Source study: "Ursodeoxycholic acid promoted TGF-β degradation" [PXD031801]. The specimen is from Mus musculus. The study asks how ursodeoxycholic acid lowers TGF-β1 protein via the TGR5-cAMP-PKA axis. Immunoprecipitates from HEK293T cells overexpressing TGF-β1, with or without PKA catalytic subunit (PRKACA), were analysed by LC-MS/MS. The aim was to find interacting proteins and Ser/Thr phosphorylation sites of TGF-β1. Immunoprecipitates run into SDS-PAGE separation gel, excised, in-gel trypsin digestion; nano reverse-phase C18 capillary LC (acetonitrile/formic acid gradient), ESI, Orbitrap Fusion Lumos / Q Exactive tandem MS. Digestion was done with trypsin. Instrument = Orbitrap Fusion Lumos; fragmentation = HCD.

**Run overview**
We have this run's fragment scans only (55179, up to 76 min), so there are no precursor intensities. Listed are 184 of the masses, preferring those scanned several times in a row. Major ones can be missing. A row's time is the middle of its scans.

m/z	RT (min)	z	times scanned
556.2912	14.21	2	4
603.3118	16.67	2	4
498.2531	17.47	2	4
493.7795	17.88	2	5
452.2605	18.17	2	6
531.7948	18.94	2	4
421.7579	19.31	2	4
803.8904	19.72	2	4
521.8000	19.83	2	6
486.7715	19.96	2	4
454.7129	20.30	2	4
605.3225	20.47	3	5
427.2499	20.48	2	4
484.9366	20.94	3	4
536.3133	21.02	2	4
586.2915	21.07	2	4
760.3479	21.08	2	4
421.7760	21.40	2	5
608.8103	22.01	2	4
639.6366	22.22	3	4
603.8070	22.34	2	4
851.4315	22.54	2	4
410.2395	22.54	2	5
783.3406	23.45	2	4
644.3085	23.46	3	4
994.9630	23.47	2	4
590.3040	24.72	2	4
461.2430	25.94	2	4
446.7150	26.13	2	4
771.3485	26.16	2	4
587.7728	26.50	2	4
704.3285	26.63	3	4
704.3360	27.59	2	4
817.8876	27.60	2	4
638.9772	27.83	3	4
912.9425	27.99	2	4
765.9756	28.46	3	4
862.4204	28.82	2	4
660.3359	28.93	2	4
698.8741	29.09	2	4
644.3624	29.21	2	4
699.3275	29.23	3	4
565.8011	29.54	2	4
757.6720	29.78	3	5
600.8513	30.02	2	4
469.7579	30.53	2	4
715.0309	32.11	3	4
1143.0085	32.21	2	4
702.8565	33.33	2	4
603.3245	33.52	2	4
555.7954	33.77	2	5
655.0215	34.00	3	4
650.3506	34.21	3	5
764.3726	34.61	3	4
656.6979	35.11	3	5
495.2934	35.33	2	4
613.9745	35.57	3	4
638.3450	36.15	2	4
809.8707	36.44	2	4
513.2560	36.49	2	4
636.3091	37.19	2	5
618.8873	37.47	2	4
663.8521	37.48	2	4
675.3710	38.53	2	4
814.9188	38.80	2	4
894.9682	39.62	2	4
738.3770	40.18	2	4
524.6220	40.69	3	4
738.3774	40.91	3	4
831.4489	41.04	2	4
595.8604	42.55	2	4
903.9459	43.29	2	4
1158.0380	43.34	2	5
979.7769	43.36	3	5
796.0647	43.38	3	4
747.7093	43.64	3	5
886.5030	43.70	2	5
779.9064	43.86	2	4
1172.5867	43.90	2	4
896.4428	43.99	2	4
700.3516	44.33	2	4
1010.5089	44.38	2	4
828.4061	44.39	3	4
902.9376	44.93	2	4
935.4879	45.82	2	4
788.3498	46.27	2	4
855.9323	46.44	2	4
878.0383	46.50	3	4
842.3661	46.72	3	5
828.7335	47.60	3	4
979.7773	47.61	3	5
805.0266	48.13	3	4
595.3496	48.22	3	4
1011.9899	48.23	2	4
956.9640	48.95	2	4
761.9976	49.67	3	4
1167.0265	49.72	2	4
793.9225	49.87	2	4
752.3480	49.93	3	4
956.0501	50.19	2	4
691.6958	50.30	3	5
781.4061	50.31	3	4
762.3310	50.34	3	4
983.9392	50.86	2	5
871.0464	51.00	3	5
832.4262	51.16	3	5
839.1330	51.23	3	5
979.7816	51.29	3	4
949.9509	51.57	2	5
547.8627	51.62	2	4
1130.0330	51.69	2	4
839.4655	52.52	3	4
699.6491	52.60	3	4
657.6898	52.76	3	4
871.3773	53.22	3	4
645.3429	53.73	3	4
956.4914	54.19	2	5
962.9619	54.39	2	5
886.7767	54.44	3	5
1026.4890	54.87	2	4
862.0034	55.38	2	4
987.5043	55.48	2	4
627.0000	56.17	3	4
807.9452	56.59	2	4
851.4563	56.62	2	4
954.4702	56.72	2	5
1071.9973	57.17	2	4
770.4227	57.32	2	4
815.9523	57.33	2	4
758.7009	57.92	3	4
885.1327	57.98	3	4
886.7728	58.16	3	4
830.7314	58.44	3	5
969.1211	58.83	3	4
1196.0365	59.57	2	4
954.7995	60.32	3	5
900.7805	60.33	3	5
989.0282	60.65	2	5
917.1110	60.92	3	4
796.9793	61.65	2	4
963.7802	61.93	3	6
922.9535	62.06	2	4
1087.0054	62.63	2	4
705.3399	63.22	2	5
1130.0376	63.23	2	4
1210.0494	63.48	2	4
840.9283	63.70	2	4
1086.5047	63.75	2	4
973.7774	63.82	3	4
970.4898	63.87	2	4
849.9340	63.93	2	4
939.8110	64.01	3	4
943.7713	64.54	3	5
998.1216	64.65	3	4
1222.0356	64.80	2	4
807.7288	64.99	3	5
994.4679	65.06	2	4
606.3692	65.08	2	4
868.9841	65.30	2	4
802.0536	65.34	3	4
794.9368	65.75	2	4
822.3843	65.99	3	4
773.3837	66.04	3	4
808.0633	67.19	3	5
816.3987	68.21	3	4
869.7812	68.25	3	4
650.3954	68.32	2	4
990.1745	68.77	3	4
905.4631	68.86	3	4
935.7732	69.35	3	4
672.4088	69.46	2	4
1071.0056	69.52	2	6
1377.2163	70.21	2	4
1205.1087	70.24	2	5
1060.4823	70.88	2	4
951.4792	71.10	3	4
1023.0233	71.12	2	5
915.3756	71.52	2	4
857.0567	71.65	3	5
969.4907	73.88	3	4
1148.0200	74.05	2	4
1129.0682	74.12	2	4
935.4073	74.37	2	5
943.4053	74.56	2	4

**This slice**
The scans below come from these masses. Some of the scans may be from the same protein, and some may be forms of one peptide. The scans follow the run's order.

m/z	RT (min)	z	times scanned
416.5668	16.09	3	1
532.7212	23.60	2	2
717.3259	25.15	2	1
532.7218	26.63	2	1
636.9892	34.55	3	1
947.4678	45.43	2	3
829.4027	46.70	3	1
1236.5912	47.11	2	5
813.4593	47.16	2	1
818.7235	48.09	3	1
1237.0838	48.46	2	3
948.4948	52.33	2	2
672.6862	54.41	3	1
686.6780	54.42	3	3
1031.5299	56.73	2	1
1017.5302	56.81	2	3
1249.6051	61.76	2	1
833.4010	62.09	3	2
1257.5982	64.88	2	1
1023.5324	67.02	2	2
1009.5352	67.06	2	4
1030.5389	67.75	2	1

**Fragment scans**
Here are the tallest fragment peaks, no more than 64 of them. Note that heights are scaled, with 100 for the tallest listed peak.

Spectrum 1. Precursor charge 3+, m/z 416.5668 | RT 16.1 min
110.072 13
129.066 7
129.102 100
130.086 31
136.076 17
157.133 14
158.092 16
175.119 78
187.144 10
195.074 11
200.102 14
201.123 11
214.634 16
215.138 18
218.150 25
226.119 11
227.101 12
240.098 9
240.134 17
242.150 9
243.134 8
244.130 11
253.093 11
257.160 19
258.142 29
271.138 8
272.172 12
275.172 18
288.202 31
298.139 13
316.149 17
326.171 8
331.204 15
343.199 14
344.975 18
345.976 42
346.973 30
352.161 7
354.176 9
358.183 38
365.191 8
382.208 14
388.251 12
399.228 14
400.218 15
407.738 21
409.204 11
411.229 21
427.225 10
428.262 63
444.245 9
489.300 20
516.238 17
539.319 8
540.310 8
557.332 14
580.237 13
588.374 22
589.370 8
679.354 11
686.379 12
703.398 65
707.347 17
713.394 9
Peptide call: unassigned

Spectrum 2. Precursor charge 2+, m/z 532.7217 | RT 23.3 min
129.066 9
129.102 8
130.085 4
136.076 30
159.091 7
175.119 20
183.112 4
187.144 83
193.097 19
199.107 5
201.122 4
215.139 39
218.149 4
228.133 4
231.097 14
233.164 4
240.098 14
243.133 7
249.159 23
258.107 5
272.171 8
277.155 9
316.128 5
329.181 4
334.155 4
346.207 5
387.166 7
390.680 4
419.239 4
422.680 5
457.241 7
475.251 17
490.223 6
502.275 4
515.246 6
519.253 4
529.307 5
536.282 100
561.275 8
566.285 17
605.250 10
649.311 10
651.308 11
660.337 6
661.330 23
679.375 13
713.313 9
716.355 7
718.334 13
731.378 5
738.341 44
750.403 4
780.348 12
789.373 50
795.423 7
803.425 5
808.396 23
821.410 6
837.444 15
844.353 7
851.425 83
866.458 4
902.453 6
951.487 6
Peptide call: GYMM[+15.9949]M[+15.9949]FPR
Match confidence: 0.90
Ions assigned: imm Y 136.076; y1 175.119; a2 193.097; y2 272.171; y6-CH4SO++ 390.680; y3 419.239; y6++ 422.680; y4-CH4SO 502.275; y5-CH4SO 649.311; y5 713.313; y6-CH4SO 780.348; y6 844.353
Likely also present: TLLSDPTYR, charge 2, m/z 533.28; its peaks: b2 215.139; y4 536.282; y5 651.308; y6 738.341; y7 851.425

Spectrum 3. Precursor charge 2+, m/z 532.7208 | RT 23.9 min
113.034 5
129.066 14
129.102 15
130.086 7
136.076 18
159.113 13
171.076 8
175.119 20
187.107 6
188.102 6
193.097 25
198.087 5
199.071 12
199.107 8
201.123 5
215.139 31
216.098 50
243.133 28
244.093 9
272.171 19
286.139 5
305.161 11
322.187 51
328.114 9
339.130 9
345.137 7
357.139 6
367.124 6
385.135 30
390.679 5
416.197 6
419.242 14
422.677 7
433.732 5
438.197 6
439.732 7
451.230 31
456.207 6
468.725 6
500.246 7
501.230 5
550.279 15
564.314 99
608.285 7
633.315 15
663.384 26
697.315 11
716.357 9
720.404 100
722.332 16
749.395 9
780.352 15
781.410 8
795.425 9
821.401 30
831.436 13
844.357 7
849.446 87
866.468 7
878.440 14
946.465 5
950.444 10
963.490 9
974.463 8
Same precursor as scan 2. A modification may sit on another residue here, which would move the fragments between the two sites. Shared peaks include that scan's y1, y2, y3, y6 and y6++.
Peptide call: GYM[+15.9949]M[+15.9949]MFPR
Match confidence: 0.90
Ions assigned: imm Y 136.076; y1 175.119; a2 193.097; y2 272.171; y6-CH4SO++ 390.679; y3 419.242; y6++ 422.677; y4 550.279; y5-CH4SO 633.315; y5 697.315; y6-CH4SO 780.352; y6 844.357
Likely also present: TNEGVIEFR, charge 2, m/z 532.77; its peaks: b2 216.098; y2 322.187; b3 345.137; y3 451.230; b5 501.230; y4 564.314; y5 663.384; y6 720.404; y7 849.446; y8 963.490

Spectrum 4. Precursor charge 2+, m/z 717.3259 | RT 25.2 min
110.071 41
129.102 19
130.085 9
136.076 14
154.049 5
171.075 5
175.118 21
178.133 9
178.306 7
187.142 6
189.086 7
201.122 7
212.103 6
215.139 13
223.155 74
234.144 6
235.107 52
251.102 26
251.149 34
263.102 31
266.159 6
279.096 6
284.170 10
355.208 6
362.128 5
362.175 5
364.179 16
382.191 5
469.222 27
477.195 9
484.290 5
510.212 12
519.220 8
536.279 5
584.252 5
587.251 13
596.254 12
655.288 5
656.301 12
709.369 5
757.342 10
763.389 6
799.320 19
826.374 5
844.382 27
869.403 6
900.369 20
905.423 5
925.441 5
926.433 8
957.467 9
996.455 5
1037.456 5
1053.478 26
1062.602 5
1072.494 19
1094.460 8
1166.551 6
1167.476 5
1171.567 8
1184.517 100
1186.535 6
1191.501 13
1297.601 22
Peptide call: DFVDLSTGEDAHK
Match confidence: 0.90
Source protein: Translation initiation factor eIF2 assembly protein (Cdc123, Q8CII2)
Ions assigned: imm H 110.071; y1-H2O 129.102; y1-NH3 130.085; a2 235.107; b2 263.102; y2-H2O 266.159; y2 284.170; y3 355.208; b3 362.175; b4 477.195; y6 656.301; y7 757.342; y8-H2O 826.374; y8 844.382; y9 957.467; y10 1072.494; y11 1171.567
Likely also present: HIMGQNVADYMR, charge 2, m/z 717.83; its peaks: y1 175.118; b2 251.149; b3 382.191; y3 469.222; y4 584.252; y5 655.288; y8 996.455; y9 1053.478; y10 1184.517; y11 1297.601

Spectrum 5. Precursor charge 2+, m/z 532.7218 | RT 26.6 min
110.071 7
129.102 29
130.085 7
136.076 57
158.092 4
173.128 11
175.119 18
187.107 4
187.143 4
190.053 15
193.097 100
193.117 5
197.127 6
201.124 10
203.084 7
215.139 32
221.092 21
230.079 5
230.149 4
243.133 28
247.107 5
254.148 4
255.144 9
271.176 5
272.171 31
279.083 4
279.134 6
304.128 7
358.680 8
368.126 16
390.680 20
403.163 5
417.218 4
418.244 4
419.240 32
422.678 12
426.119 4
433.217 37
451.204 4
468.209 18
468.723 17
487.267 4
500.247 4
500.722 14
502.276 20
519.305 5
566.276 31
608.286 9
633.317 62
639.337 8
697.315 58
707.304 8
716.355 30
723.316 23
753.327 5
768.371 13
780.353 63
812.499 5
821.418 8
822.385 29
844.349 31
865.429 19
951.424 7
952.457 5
The same precursor as scan 2, but 3 min later. A modification may sit on another residue here, which would move the fragments between the two sites. Recurring here: that scan's y1, y2, y3, y6 and y6++.
Peptide call: GYM[+15.9949]MM[+15.9949]FPR
Match confidence: 0.98
Ions assigned: imm Y 136.076; y1-NH3 158.092; y1 175.119; a2 193.097; b2-H2O 203.084; b2 221.092; y2-NH3 255.144; y2 272.171; b3-CH4SO 304.128; b3 368.126; y6-CH4SO++ 390.680; y3 419.240; y6++ 422.678; int. M[+15.9949]MM[+15.9949] 426.119; prec-CH4SO++ 500.722; y4-CH4SO 502.276; y4 566.276; y5-CH4SO 633.317; y5 697.315; y6-CH4SO 780.353; y6 844.349

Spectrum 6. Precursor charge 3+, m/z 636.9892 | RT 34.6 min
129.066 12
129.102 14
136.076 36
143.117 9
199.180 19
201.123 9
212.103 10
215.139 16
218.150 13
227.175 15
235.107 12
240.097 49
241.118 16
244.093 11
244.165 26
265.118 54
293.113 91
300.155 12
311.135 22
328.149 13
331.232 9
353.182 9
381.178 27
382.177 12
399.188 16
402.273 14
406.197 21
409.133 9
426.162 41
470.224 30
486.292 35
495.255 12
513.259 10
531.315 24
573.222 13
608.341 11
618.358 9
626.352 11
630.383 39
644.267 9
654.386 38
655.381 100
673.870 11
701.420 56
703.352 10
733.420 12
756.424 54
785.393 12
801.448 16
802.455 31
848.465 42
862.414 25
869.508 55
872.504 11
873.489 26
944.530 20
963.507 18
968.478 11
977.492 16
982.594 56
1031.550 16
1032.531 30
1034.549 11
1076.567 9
Peptide call: unknown

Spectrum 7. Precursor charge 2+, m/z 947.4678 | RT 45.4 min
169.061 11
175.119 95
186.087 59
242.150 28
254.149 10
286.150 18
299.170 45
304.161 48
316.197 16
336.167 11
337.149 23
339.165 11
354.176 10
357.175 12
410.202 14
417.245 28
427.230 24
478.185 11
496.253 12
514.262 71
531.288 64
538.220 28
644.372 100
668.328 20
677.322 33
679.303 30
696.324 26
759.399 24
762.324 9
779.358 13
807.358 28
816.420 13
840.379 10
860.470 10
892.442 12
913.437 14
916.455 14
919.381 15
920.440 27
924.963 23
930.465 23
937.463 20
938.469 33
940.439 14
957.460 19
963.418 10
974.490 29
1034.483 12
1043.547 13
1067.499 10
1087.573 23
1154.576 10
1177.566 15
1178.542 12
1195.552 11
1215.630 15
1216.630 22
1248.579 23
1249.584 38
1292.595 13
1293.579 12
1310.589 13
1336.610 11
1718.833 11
Peptide call: ANLQIDQINTDLNLER and an aluminium ion in place of three protons (+23.958 Da), position not fixed by the fragments
Match confidence: 0.90
Ions assigned: b2-NH3 169.061; y1 175.119; b2 186.087; int. LQ 242.150; y2-H2O 286.150; b3 299.170; y2 304.161; int. NLE-H2O 339.165; int. NLE 357.175; b4-NH3 410.202; y3 417.245; b4 427.230; y4-NH3 514.262; y4 531.288; y5 644.372; b6 679.303; y6 759.399; a7 779.358; b7 807.358; a8 892.442; b8 920.440; y8-NH3 957.460; y8 974.490; b9 1034.483; y9 1087.573; y10 1215.630; y11-H2O 1336.610

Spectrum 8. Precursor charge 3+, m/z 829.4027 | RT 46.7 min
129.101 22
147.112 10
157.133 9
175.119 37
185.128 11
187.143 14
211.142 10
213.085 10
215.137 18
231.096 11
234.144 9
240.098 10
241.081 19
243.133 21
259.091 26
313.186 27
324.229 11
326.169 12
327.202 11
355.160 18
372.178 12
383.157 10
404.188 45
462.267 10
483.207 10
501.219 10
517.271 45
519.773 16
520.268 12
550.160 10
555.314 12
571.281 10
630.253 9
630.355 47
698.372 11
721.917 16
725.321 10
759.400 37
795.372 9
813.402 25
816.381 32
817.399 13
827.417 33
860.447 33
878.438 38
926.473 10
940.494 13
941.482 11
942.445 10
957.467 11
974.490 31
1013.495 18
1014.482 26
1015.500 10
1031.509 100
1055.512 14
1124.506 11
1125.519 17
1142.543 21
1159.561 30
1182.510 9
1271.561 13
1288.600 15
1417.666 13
Peptide call: IAQLEE[+14.0157]ELEEEQGNTELINDR
Match confidence: 0.75
Runners-up: IAQLE[+14.0157]EELEEEQGNTELINDR 0.05; IAQLEEE[+14.0157]LEEEQGNTELINDR 0.05; something else 0.15
Ions assigned (top candidate): a2 157.133; y1 175.119; b2 185.128; int. TE-H2O 213.085; int. LE-CO 215.137; int. TE 231.096; int. EE-H2O 241.081; int. LE 243.133; int. EE 259.091; b3 313.186; int. ELE 372.178; y3 404.188; int. ELEE 501.219; y4 517.271; b5 555.314; y10-H2O++ 571.281; y5 630.355; b6 698.372; y6 759.400; b7 827.417; y7 860.447; b8 940.494; y8-NH3 957.467; y8 974.490; y9-H2O 1013.495; y9-NH3 1014.482; y9 1031.509; y10-NH3 1142.543; y10 1159.561; y11 1288.600; y12 1417.666

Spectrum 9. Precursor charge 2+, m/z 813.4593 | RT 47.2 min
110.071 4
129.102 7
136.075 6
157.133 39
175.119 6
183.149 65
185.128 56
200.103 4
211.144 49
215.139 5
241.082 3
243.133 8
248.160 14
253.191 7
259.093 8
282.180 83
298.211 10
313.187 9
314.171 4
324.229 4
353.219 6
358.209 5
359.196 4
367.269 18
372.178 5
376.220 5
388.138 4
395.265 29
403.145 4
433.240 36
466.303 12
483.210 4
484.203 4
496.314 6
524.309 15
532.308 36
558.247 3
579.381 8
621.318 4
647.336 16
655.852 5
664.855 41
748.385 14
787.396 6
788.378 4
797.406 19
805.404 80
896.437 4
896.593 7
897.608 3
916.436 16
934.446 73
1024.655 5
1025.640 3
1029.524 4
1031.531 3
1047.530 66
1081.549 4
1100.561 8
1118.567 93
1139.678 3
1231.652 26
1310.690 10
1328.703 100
Peptide call: ALLPLALEGTDVGQTK
Match confidence: 0.50
Runners-up: ALIPLALEGTDVGQTK 0.50
Ions assigned (top candidate): y1-H2O 129.102; a2 157.133; int. LP-CO 183.149; b2 185.128; int. LP 211.144; int. LE-CO 215.139; int. LE 243.133; y2 248.160; int. PLA 282.180; b3 298.211; int. ALE 314.171; int. LLP 324.229; y3-H2O 358.209; y3-NH3 359.196; a4 367.269; y3 376.220; b4 395.265; int. EGTD 403.145; y4 433.240; int. PLALE 524.309; y5 532.308; b6 579.381; y6 647.336; y13-H2O++ 655.852; y13++ 664.855; y7 748.385; y8-H2O 787.396; y8-NH3 788.378; y8 805.404; y9-H2O 916.436; y9 934.446; y10-H2O 1029.524; y10 1047.530; y11-H2O 1100.561; y11 1118.567; y12 1231.652; y13-H2O 1310.690; y13 1328.703

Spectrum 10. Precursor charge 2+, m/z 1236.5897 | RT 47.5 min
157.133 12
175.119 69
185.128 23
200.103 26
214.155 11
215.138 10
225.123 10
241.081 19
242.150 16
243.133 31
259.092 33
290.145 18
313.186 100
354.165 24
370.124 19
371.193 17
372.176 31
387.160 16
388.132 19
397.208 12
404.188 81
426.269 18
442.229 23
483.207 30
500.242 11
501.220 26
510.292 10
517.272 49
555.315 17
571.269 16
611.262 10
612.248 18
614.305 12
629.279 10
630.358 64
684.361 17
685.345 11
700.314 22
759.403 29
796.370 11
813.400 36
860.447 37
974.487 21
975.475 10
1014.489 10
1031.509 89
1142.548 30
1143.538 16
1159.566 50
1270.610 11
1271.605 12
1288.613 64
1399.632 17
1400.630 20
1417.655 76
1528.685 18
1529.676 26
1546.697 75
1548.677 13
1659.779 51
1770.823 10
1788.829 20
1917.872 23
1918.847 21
Peptide call: IAQLEEELEEEQGNTELINDR
Match confidence: 0.99
Ions assigned: a2 157.133; y1 175.119; b2 185.128; int. AQ 200.103; int. QL-CO 214.155; int. LE-CO 215.138; int. LE-H2O 225.123; int. EE-H2O 241.081; int. QL 242.150; int. LE 243.133; int. EE 259.092; y2 290.145; b3 313.186; int. LEE-H2O 354.165; int. EEE-H2O 370.124; int. QLE 371.193; int. LEE 372.176; y3-NH3 387.160; int. EEE 388.132; y3 404.188; b4 426.269; int. AQLE 442.229; y4-NH3 500.242; int. LEEE 501.220; y4 517.272; b5 555.315; y5 630.358; b6 684.361; y6 759.403; b7-NH3 796.370; b7 813.400; y7 860.447; y8 974.487; y9-NH3 1014.489; y9 1031.509; y10-NH3 1142.548; y10 1159.566; y11-H2O 1270.610; y11-H2O M+1 1271.605; y11 1288.613; y12-H2O 1399.632; y12-NH3 1400.630; y12 1417.655; y13-H2O 1528.685; y13-NH3 1529.676; y13 1546.697; y14 1659.779; y15-H2O 1770.823; y15 1788.829; y16 1917.872

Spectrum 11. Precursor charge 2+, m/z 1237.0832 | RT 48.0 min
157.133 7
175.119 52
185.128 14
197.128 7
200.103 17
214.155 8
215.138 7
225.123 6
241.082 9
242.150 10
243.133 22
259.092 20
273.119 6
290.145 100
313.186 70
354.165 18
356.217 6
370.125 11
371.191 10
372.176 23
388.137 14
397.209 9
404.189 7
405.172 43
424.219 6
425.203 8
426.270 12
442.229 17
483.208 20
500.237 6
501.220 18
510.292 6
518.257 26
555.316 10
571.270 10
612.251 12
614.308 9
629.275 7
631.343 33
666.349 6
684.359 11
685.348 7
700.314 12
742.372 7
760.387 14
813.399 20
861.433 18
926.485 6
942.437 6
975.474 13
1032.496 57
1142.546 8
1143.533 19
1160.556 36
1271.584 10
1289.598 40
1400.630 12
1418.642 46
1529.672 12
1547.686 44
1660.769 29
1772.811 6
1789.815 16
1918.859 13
Compared with scan 10, the neutral mass is about 0.99 Da heavier. Recurring here: that scan's b2, b3, b4, b5, b6, b7, y1 and y2. Moved by the same mass: that scan's y3 to 405.172, y4 to 518.257, y5 to 631.343, y6 to 760.387, y7 to 861.433.
Peptide call: IAQLEEELEEEQGNTELIN[+0.9840]DR
Match confidence: 0.99
Ions assigned: a2 157.133; y1 175.119; b2 185.128; int. AQ 200.103; int. QL-CO 214.155; int. LE-CO 215.138; int. LE-H2O 225.123; int. EE-H2O 241.082; int. QL 242.150; int. LE 243.133; int. EE 259.092; y2-NH3 273.119; y2 290.145; b3 313.186; int. LEE-H2O 354.165; int. ELI 356.217; int. EEE-H2O 370.125; int. QLE 371.191; int. LEE 372.176; int. EEE 388.137; y3 405.172; b4 426.270; int. AQLE 442.229; int. QLEE 500.237; int. LEEE 501.220; y4 518.257; b5 555.316; y5 631.343; b6-H2O 666.349; b6 684.359; y6-H2O 742.372; y6 760.387; b7 813.399; y7 861.433; b8 926.485; y8 975.474; y9 1032.496; y10-H2O 1142.546; y10-NH3 1143.533; y10 1160.556; y11-H2O 1271.584; y11 1289.598; y12-H2O 1400.630; y12 1418.642; y13-H2O 1529.672; y13 1547.686; y14 1660.769; y15 1789.815; y16 1918.859

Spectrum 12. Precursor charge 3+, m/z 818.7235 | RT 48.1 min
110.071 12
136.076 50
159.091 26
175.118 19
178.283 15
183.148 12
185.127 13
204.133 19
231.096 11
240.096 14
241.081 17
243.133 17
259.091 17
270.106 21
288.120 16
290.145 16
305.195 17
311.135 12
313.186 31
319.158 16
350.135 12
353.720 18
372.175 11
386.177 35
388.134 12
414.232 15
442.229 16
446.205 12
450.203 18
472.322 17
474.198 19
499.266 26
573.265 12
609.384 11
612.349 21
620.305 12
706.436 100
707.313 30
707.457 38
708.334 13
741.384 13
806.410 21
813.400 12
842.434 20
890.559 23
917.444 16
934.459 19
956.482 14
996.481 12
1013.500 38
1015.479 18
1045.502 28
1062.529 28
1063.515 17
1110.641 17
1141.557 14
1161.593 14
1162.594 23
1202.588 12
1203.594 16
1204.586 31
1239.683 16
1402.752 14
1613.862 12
Compared with scan 10, the neutral mass is about 18.02 Da lighter. Shared peaks include that scan's b2, b3, b7 and y1. Shifted by that mass: scan 10's y3 to 386.177, y4 to 499.266, y5 to 612.349, y6 to 741.384, y7 to 842.434.
Peptide call: IAQLEEELEEEQGNTELIND[-18.0106]R
Match confidence: 0.75
Runners-up: something else 0.25
Ions assigned: y1 175.118; b2 185.127; b3 313.186; int. LEE 372.175; y3 386.177; int. EEE 388.134; int. AQLE 442.229; y4 499.266; y5 612.349; y6 741.384; b7 813.400; y7 842.434; y8 956.482; y9-NH3 996.481; y9 1013.500; y10 1141.557

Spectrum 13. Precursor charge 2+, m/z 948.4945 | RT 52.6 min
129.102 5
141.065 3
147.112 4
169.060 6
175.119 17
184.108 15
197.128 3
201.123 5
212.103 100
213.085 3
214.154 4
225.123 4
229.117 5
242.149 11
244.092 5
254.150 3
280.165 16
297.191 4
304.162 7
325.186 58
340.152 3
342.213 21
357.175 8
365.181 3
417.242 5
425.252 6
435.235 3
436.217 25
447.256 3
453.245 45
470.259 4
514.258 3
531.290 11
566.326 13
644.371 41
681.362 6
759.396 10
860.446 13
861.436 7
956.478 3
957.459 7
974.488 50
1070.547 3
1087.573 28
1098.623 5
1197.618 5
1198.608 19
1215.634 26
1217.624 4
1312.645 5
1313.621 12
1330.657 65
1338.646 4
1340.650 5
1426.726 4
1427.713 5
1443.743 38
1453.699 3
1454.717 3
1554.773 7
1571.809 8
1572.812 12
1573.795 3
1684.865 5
Compared with scan 7, the neutral mass is about 2.05 Da heavier. Recurring here: scan 7's y2, y3, y4, y5, y6, y8, y9 and y10. Shifted by that mass: scan 7's b6 to 681.362.
Peptide call: [+26.0157]-ANLQIDQINTDLNLER
Match confidence: 0.85
Runners-up: something else 0.15
Ions assigned: y1 175.119; a2 184.108; int. ID-CO 201.123; b2 212.103; int. LQ-CO 214.154; int. ID 229.117; int. LQ 242.149; int. DQ 244.092; a3 297.191; y2 304.162; b3 325.186; int. QID 357.175; y3 417.242; a4 425.252; b4-H2O 435.235; b4-NH3 436.217; b4 453.245; int. LQID 470.259; y4-NH3 514.258; y4 531.290; b5 566.326; y5 644.371; b6 681.362; y6 759.396; y7 860.446; y8-H2O 956.478; y8-NH3 957.459; y8 974.488; y9-NH3 1070.547; y9 1087.573; y10-H2O 1197.618; y10-NH3 1198.608; y10 1215.634; y11-H2O 1312.645; y11-NH3 1313.621; y11 1330.657; y12-NH3 1426.726; y12 1443.743; y13-NH3 1554.773; y13 1571.809; y13 M+1 1572.812

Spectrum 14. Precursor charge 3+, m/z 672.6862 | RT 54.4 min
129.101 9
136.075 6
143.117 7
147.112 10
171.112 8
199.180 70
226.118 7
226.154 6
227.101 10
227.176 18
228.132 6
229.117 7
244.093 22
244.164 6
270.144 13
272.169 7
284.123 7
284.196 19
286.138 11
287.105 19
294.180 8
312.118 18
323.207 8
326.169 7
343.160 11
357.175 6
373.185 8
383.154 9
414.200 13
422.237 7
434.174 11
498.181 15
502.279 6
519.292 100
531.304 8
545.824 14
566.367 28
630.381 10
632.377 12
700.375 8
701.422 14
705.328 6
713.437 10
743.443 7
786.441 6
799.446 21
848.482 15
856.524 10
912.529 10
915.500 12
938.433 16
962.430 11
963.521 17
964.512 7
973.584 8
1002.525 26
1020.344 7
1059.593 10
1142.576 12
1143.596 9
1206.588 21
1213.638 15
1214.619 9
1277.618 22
Peptide call: IIGLDQVAGM[+15.9949]SET[-18.0106]ALPGAFK
Match confidence: 0.75
Runners-up: IIGLDQVAGM[+15.9949]SE[-18.0106]TALPGAFK 0.10; something else 0.15
Ions assigned (top candidate): y1-H2O 129.101; y1 147.112; a2 199.180; int. PGA 226.118; b2 227.176; int. VAG 228.132; int. ET[-18.0106]A 284.123; b3 284.196; int. GLD 286.138; y2 294.180; int. DQV 343.160; int. LDQ 357.175; int. PGAF 373.185; int. GLDQ 414.200; y4 422.237; y5 519.292; y6 632.377; y8 786.441; y9 915.500; y10 1002.525; y12-CH4SO 1142.576; y12 1206.588; y13 1277.618

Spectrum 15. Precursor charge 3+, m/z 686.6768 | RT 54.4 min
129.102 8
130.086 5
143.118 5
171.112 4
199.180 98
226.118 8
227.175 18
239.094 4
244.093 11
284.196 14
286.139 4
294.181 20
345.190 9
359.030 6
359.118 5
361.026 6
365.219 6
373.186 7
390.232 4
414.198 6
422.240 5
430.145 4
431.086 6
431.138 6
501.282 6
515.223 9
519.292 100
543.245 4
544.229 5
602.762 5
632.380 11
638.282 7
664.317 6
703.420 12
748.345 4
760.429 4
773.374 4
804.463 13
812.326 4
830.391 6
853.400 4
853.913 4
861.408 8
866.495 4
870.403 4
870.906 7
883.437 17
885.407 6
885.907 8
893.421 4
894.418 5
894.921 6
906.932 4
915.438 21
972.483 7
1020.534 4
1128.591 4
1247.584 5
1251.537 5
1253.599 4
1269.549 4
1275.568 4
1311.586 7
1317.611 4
Peptide call: IIGLDQVAGM[+15.9949]SETALPGAFK plus an aluminium ion in place of three protons (+23.958 Da), site not determined
Match confidence: 0.90
Ions assigned: y1-H2O 129.102; y1-NH3 130.086; int. IG-CO 143.118; int. IG 171.112; a2 199.180; int. PGA 226.118; b2 227.175; b3 284.196; y2 294.181; y3 365.219; int. PGAF 373.186; y4 422.240; y5 519.292; y6 632.380; b6 664.317; y7 703.420; y8 804.463; y10 1020.534

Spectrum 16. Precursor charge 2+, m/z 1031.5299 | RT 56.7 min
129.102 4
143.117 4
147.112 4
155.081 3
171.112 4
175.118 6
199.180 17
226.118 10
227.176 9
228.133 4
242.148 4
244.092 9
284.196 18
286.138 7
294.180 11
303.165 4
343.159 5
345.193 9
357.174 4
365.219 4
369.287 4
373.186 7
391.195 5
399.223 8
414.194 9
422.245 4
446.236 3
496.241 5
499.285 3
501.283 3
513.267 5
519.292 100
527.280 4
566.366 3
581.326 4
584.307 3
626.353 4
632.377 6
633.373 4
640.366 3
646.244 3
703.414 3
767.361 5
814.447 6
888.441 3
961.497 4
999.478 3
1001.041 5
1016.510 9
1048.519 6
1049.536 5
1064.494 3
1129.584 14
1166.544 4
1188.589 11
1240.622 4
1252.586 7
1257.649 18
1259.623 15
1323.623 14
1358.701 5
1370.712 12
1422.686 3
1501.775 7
Relative to scan 15, the neutral mass is about 4.04 Da heavier. Shared peaks include that scan's b2, b3, y2, y3, y4, y5, y6 and y7.
Peptide call: IIGLDQVAGM[+15.9949]SET[+27.9949]ALPGAFK
Match confidence: 0.85
Runners-up: something else 0.15
Ions assigned: y1-H2O 129.102; int. IG-CO 143.117; y1 147.112; int. PG 155.081; int. IG 171.112; a2 199.180; int. PGA 226.118; b2 227.176; int. QV 228.133; int. DQ 244.092; b3 284.196; int. GLD 286.138; y2 294.180; int. DQV 343.159; int. LDQ 357.174; y3 365.219; int. PGAF 373.186; int. IGLD 399.223; y4 422.245; y5 519.292; y6 632.377; b6 640.366; y7 703.414; y15-NH3++ 767.361; y8-H2O 814.447; y9 961.497; y10 1048.519; y12-CH4SO 1188.589; y12 1252.586; y13-CH4SO 1259.623; y13 1323.623; y14-CH4SO 1358.701; y14 1422.686

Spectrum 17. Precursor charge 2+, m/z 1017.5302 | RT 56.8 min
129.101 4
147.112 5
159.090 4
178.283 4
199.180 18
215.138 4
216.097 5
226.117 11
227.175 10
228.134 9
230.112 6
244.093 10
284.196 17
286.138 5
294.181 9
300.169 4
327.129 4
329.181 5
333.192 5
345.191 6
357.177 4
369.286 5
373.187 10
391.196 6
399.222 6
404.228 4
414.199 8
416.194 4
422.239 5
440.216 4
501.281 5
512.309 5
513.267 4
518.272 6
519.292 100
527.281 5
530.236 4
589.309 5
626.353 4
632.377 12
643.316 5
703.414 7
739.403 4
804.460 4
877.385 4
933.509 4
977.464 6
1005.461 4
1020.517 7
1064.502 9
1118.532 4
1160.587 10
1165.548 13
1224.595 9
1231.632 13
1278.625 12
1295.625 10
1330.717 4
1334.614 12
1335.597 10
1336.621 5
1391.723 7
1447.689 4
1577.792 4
Peptide call: none found

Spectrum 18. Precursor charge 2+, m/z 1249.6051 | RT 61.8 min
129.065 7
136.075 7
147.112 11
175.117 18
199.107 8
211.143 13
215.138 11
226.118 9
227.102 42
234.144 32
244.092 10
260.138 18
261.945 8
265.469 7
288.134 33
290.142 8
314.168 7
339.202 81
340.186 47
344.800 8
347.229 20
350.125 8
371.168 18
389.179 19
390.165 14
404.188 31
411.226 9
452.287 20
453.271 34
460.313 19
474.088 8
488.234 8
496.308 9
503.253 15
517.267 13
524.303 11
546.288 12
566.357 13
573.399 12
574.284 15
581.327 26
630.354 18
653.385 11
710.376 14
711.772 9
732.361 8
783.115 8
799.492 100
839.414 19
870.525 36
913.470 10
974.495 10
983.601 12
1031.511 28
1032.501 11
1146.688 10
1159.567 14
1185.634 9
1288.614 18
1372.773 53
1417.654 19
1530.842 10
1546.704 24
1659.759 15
Relative to scan 10, the neutral mass is about 26.03 Da heavier. Shared peaks include that scan's y5, y8, y9, y10, y11, y12, y13 and y14. Shifted by that mass: scan 10's b6 to 710.376, b7 to 839.414.
Peptide call: [+26.0157]-IAQLEEELEEEQGNTELINDR
Match confidence: 0.90
Ions assigned: y1 175.117; b2 211.143; y2 290.142; b3 339.202; y3 404.188; b4 452.287; y4 517.267; b5 581.327; y5 630.354; b6 710.376; b7 839.414; y8 974.495; y9 1031.511; y10 1159.567; y11 1288.614; y12 1417.654; y13 1546.704; y14 1659.759

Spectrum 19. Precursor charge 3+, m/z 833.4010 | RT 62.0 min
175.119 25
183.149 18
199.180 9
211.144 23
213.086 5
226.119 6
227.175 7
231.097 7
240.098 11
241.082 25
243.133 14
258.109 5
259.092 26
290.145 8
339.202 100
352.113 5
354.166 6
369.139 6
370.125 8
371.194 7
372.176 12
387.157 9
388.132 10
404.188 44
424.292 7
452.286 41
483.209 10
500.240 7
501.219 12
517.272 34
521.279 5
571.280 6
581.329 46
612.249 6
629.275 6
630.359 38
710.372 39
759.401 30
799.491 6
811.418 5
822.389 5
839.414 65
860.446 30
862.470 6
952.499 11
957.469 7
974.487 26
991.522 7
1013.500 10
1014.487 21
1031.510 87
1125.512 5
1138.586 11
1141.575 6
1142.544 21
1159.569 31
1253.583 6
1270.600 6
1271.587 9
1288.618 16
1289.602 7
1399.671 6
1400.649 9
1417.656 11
The same neutral mass as scan 18, at another charge and at about the same time. Recurring here: scan 18's y3, y4, y5, y8, y9, y10, y11 and y12.
Peptide call: [+26.0157]-IAQLEEELEEEQGNTELINDR
Match confidence: 0.90
Ions assigned: y1 175.119; a2 183.149; int. LI-CO 199.180; b2 211.144; int. TE-H2O 213.086; int. LI 227.175; int. TE 231.097; int. EQ-H2O 240.098; int. EE-H2O 241.082; int. LE 243.133; int. EQ 258.109; int. EE 259.092; y2 290.145; b3 339.202; int. LEE-H2O 354.166; int. EEE-H2O 370.125; y6-H2O++ 371.194; int. LEE 372.176; y3-NH3 387.157; int. EEE 388.132; y3 404.188; a4 424.292; b4 452.286; y4-NH3 500.240; int. LEEE 501.219; y4 517.272; y10-H2O++ 571.280; b5 581.329; y5 630.359; b6 710.372; y6 759.401; a7 811.418; b7-NH3 822.389; b7 839.414; y7 860.446; b8 952.499; y8-NH3 957.469; y8 974.487; y9-H2O 1013.500; y9-NH3 1014.487; y9 1031.510; y10-NH3 1142.544; y10 1159.569; y11-H2O 1270.600; y11-NH3 1271.587; y11 1288.618; y12 1417.656

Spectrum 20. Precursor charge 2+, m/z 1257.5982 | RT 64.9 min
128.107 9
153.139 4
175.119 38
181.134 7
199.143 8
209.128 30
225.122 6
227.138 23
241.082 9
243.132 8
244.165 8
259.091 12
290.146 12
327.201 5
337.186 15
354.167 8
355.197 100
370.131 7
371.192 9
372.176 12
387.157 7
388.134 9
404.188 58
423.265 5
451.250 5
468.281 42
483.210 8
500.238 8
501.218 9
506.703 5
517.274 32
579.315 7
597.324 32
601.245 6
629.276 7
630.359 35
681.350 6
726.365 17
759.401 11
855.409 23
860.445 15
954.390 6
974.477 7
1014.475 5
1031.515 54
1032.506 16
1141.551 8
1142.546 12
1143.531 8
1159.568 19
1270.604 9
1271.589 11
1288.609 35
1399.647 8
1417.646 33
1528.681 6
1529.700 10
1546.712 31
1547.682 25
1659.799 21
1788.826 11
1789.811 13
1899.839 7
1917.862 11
Compared with scan 10, the neutral mass is about 42.02 Da heavier. The peaks in common include that scan's y9, y10, y11, y12, y13, y14, y15 and y16. Shifted by that mass: that scan's b2 to 227.138, b3 to 355.197, b4 to 468.281, b5 to 597.324, b6 to 726.365.
Peptide call: [+42.0106]-IAQLEEELEEEQGNTELINDR
Match confidence: 0.85
Runners-up: something else 0.15
Ions assigned: a1 128.107; y1 175.119; a2 199.143; b2-H2O 209.128; int. LE-H2O 225.122; b2 227.138; int. EE-H2O 241.082; int. LE 243.132; int. EE 259.091; y2 290.146; a3 327.201; b3-H2O 337.186; int. LEE-H2O 354.167; b3 355.197; int. QLE 371.192; int. LEE 372.176; y3-NH3 387.157; int. EEE 388.134; y3 404.188; b4-NH3 451.250; b4 468.281; int. QLEE 500.238; int. LEEE 501.218; y4 517.274; b5-H2O 579.315; b5 597.324; y5 630.359; b6 726.365; y6 759.401; b7 855.409; y7 860.445; y8 974.477; y9-NH3 1014.475; y9 1031.515; y10-H2O 1141.551; y10-NH3 1142.546; y10 1159.568; y11-H2O 1270.604; y11-NH3 1271.589; y11 1288.609; y12-H2O 1399.647; y12 1417.646; y13-H2O 1528.681; y13 1546.712; y14 1659.799; y15 1788.826; y16-H2O 1899.839; y16 1917.862

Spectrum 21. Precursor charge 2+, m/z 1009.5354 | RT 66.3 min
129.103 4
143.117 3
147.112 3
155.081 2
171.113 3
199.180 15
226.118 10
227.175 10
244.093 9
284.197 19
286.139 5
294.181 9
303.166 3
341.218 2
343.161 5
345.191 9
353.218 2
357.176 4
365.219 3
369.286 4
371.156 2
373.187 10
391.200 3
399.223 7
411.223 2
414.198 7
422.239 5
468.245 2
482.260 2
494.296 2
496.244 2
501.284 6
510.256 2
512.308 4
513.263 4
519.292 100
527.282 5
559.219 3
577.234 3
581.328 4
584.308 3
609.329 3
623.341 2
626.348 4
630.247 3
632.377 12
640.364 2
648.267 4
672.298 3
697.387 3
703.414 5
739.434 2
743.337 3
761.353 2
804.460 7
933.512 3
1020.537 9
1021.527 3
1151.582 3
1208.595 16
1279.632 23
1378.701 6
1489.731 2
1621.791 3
Relative to scan 15, this peptide measures about 39.95 Da lighter. The peaks in common include that scan's y2, y3, y4, y5, y6, y7, y8 and y10.
Peptide call: IIGLDQVAGMSETALPGAFK
Match confidence: 0.99
Ions assigned: y1-H2O 129.103; int. IG-CO 143.117; y1 147.112; int. PG 155.081; int. IG 171.113; a2 199.180; int. PGA 226.118; b2 227.175; int. DQ 244.093; b3 284.197; int. GLD 286.139; y2 294.181; int. DQV 343.161; int. LDQ 357.176; y3 365.219; int. PGAF 373.187; int. IGLD 399.223; int. GLDQ 414.198; y4 422.239; b5-H2O 494.296; b5 512.308; y5 519.292; b6-NH3 623.341; y6 632.377; b6 640.364; y7 703.414; b7 739.434; y8 804.460; y10 1020.537; y11 1151.582; y12 1208.595; y13 1279.632; y14 1378.701; y15-NH3 1489.731; y16 1621.791

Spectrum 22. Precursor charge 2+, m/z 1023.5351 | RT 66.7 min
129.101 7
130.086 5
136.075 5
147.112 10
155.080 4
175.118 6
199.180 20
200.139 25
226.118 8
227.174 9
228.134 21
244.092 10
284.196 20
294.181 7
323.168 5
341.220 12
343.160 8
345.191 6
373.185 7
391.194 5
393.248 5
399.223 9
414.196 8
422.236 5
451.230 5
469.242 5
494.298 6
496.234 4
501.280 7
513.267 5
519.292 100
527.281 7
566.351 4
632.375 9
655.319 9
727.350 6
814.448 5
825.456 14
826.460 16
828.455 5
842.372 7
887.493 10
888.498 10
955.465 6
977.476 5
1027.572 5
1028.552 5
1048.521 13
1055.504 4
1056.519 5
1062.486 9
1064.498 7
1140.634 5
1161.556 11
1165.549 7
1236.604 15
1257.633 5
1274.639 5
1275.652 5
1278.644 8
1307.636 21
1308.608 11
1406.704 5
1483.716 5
Peptide call: IIGLDQVAGMS[+27.9949]ETALPGAFK
Match confidence: 0.50
Runners-up: IIGLDQVAGMSET[+27.9949]ALPGAFK 0.40
Ions assigned (top candidate): y1-H2O 129.101; y1-NH3 130.086; y1 147.112; int. PG 155.080; a2 199.180; int. QV-CO 200.139; int. PGA 226.118; b2 227.174; int. QV 228.134; int. DQ 244.092; b3 284.196; y2 294.181; int. DQV 343.160; int. PGAF 373.185; int. IGLD 399.223; int. GLDQ 414.196; y4 422.236; b5-H2O 494.298; y5 519.292; y6 632.375; y10 1048.521; y11-H2O 1161.556; y12 1236.604; y13 1307.636; y14 1406.704

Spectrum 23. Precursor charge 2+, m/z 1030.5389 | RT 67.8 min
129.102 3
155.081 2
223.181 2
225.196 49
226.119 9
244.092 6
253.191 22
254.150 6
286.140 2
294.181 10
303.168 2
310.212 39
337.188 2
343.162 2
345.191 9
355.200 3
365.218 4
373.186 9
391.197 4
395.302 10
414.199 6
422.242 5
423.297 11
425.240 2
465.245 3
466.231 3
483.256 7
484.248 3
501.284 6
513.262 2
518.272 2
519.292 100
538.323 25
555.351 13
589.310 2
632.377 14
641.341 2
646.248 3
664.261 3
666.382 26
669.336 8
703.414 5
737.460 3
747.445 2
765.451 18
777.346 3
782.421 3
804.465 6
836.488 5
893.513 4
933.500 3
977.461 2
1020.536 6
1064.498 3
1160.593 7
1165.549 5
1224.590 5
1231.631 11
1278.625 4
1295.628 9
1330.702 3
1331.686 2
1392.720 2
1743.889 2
Against scan 16, this peptide measures about 1.98 Da lighter. Recurring here: scan 16's y2, y3, y4, y5, y6 and y7.
Peptide call: [+26.0157]-IIGLDQVAGM[+15.9949]SETALPGAFK
Match confidence: 0.90
Ions assigned: y1-H2O 129.102; int. PG 155.081; a2 225.196; int. PGA 226.119; int. DQ 244.092; b2 253.191; int. GLD 286.140; y2 294.181; b3 310.212; int. DQV 343.162; y3 365.218; int. PGAF 373.186; a4 395.302; int. GLDQ 414.199; y4 422.242; b4 423.297; y5 519.292; b5 538.323; y6 632.377; b6 666.382; y7 703.414; a7 737.460; b7-H2O 747.445; b7 765.451; y8 804.465; b8 836.488; b9 893.513; y9 933.500; y10 1020.536; y12-CH4SO 1160.593; y12 1224.590; y13-CH4SO 1231.631; y13 1295.628; y14-CH4SO 1330.702; y18-CH4SO 1743.889

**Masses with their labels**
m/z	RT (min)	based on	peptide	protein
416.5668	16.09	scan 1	unassigned	-
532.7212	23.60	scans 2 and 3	GYMM[+15.9949]M[+15.9949]FPR	-
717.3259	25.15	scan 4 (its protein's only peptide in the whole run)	DFVDLSTGEDAHK	Cdc123 (rests on one peptide)
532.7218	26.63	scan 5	GYM[+15.9949]MM[+15.9949]FPR	-
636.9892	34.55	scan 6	unassigned	-
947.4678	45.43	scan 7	ANLQIDQINTDLNLER and an aluminium ion in place of three protons (+23.958 Da), position not fixed by the fragments	-
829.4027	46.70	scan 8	IAQLEE[+14.0157]ELEEEQGNTELINDR (site uncertain)	-
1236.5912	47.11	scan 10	IAQLEEELEEEQGNTELINDR	-
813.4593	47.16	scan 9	ALLPLALEGTDVGQTK (I or L uncertain)	-
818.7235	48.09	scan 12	IAQLEEELEEEQGNTELIND[-18.0106]R (uncertain)	-
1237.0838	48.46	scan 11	IAQLEEELEEEQGNTELIN[+0.9840]DR	-
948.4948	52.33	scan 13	[+26.0157]-ANLQIDQINTDLNLER	-
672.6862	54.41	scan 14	IIGLDQVAGM[+15.9949]SET[-18.0106]ALPGAFK (site uncertain)	-
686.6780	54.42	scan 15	IIGLDQVAGM[+15.9949]SETALPGAFK, carrying an aluminium ion in place of three protons (+23.958 Da) at an undetermined site	-
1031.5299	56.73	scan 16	IIGLDQVAGM[+15.9949]SET[+27.9949]ALPGAFK	-
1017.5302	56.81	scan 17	unassigned	-
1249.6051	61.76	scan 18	[+26.0157]-IAQLEEELEEEQGNTELINDR	-
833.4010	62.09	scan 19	[+26.0157]-IAQLEEELEEEQGNTELINDR	-
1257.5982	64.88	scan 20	[+42.0106]-IAQLEEELEEEQGNTELINDR	-
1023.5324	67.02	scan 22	IIGLDQVAGMS[+27.9949]ETALPGAFK (site uncertain)	-
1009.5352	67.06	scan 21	IIGLDQVAGMSETALPGAFK	-
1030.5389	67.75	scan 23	[+26.0157]-IIGLDQVAGM[+15.9949]SETALPGAFK	-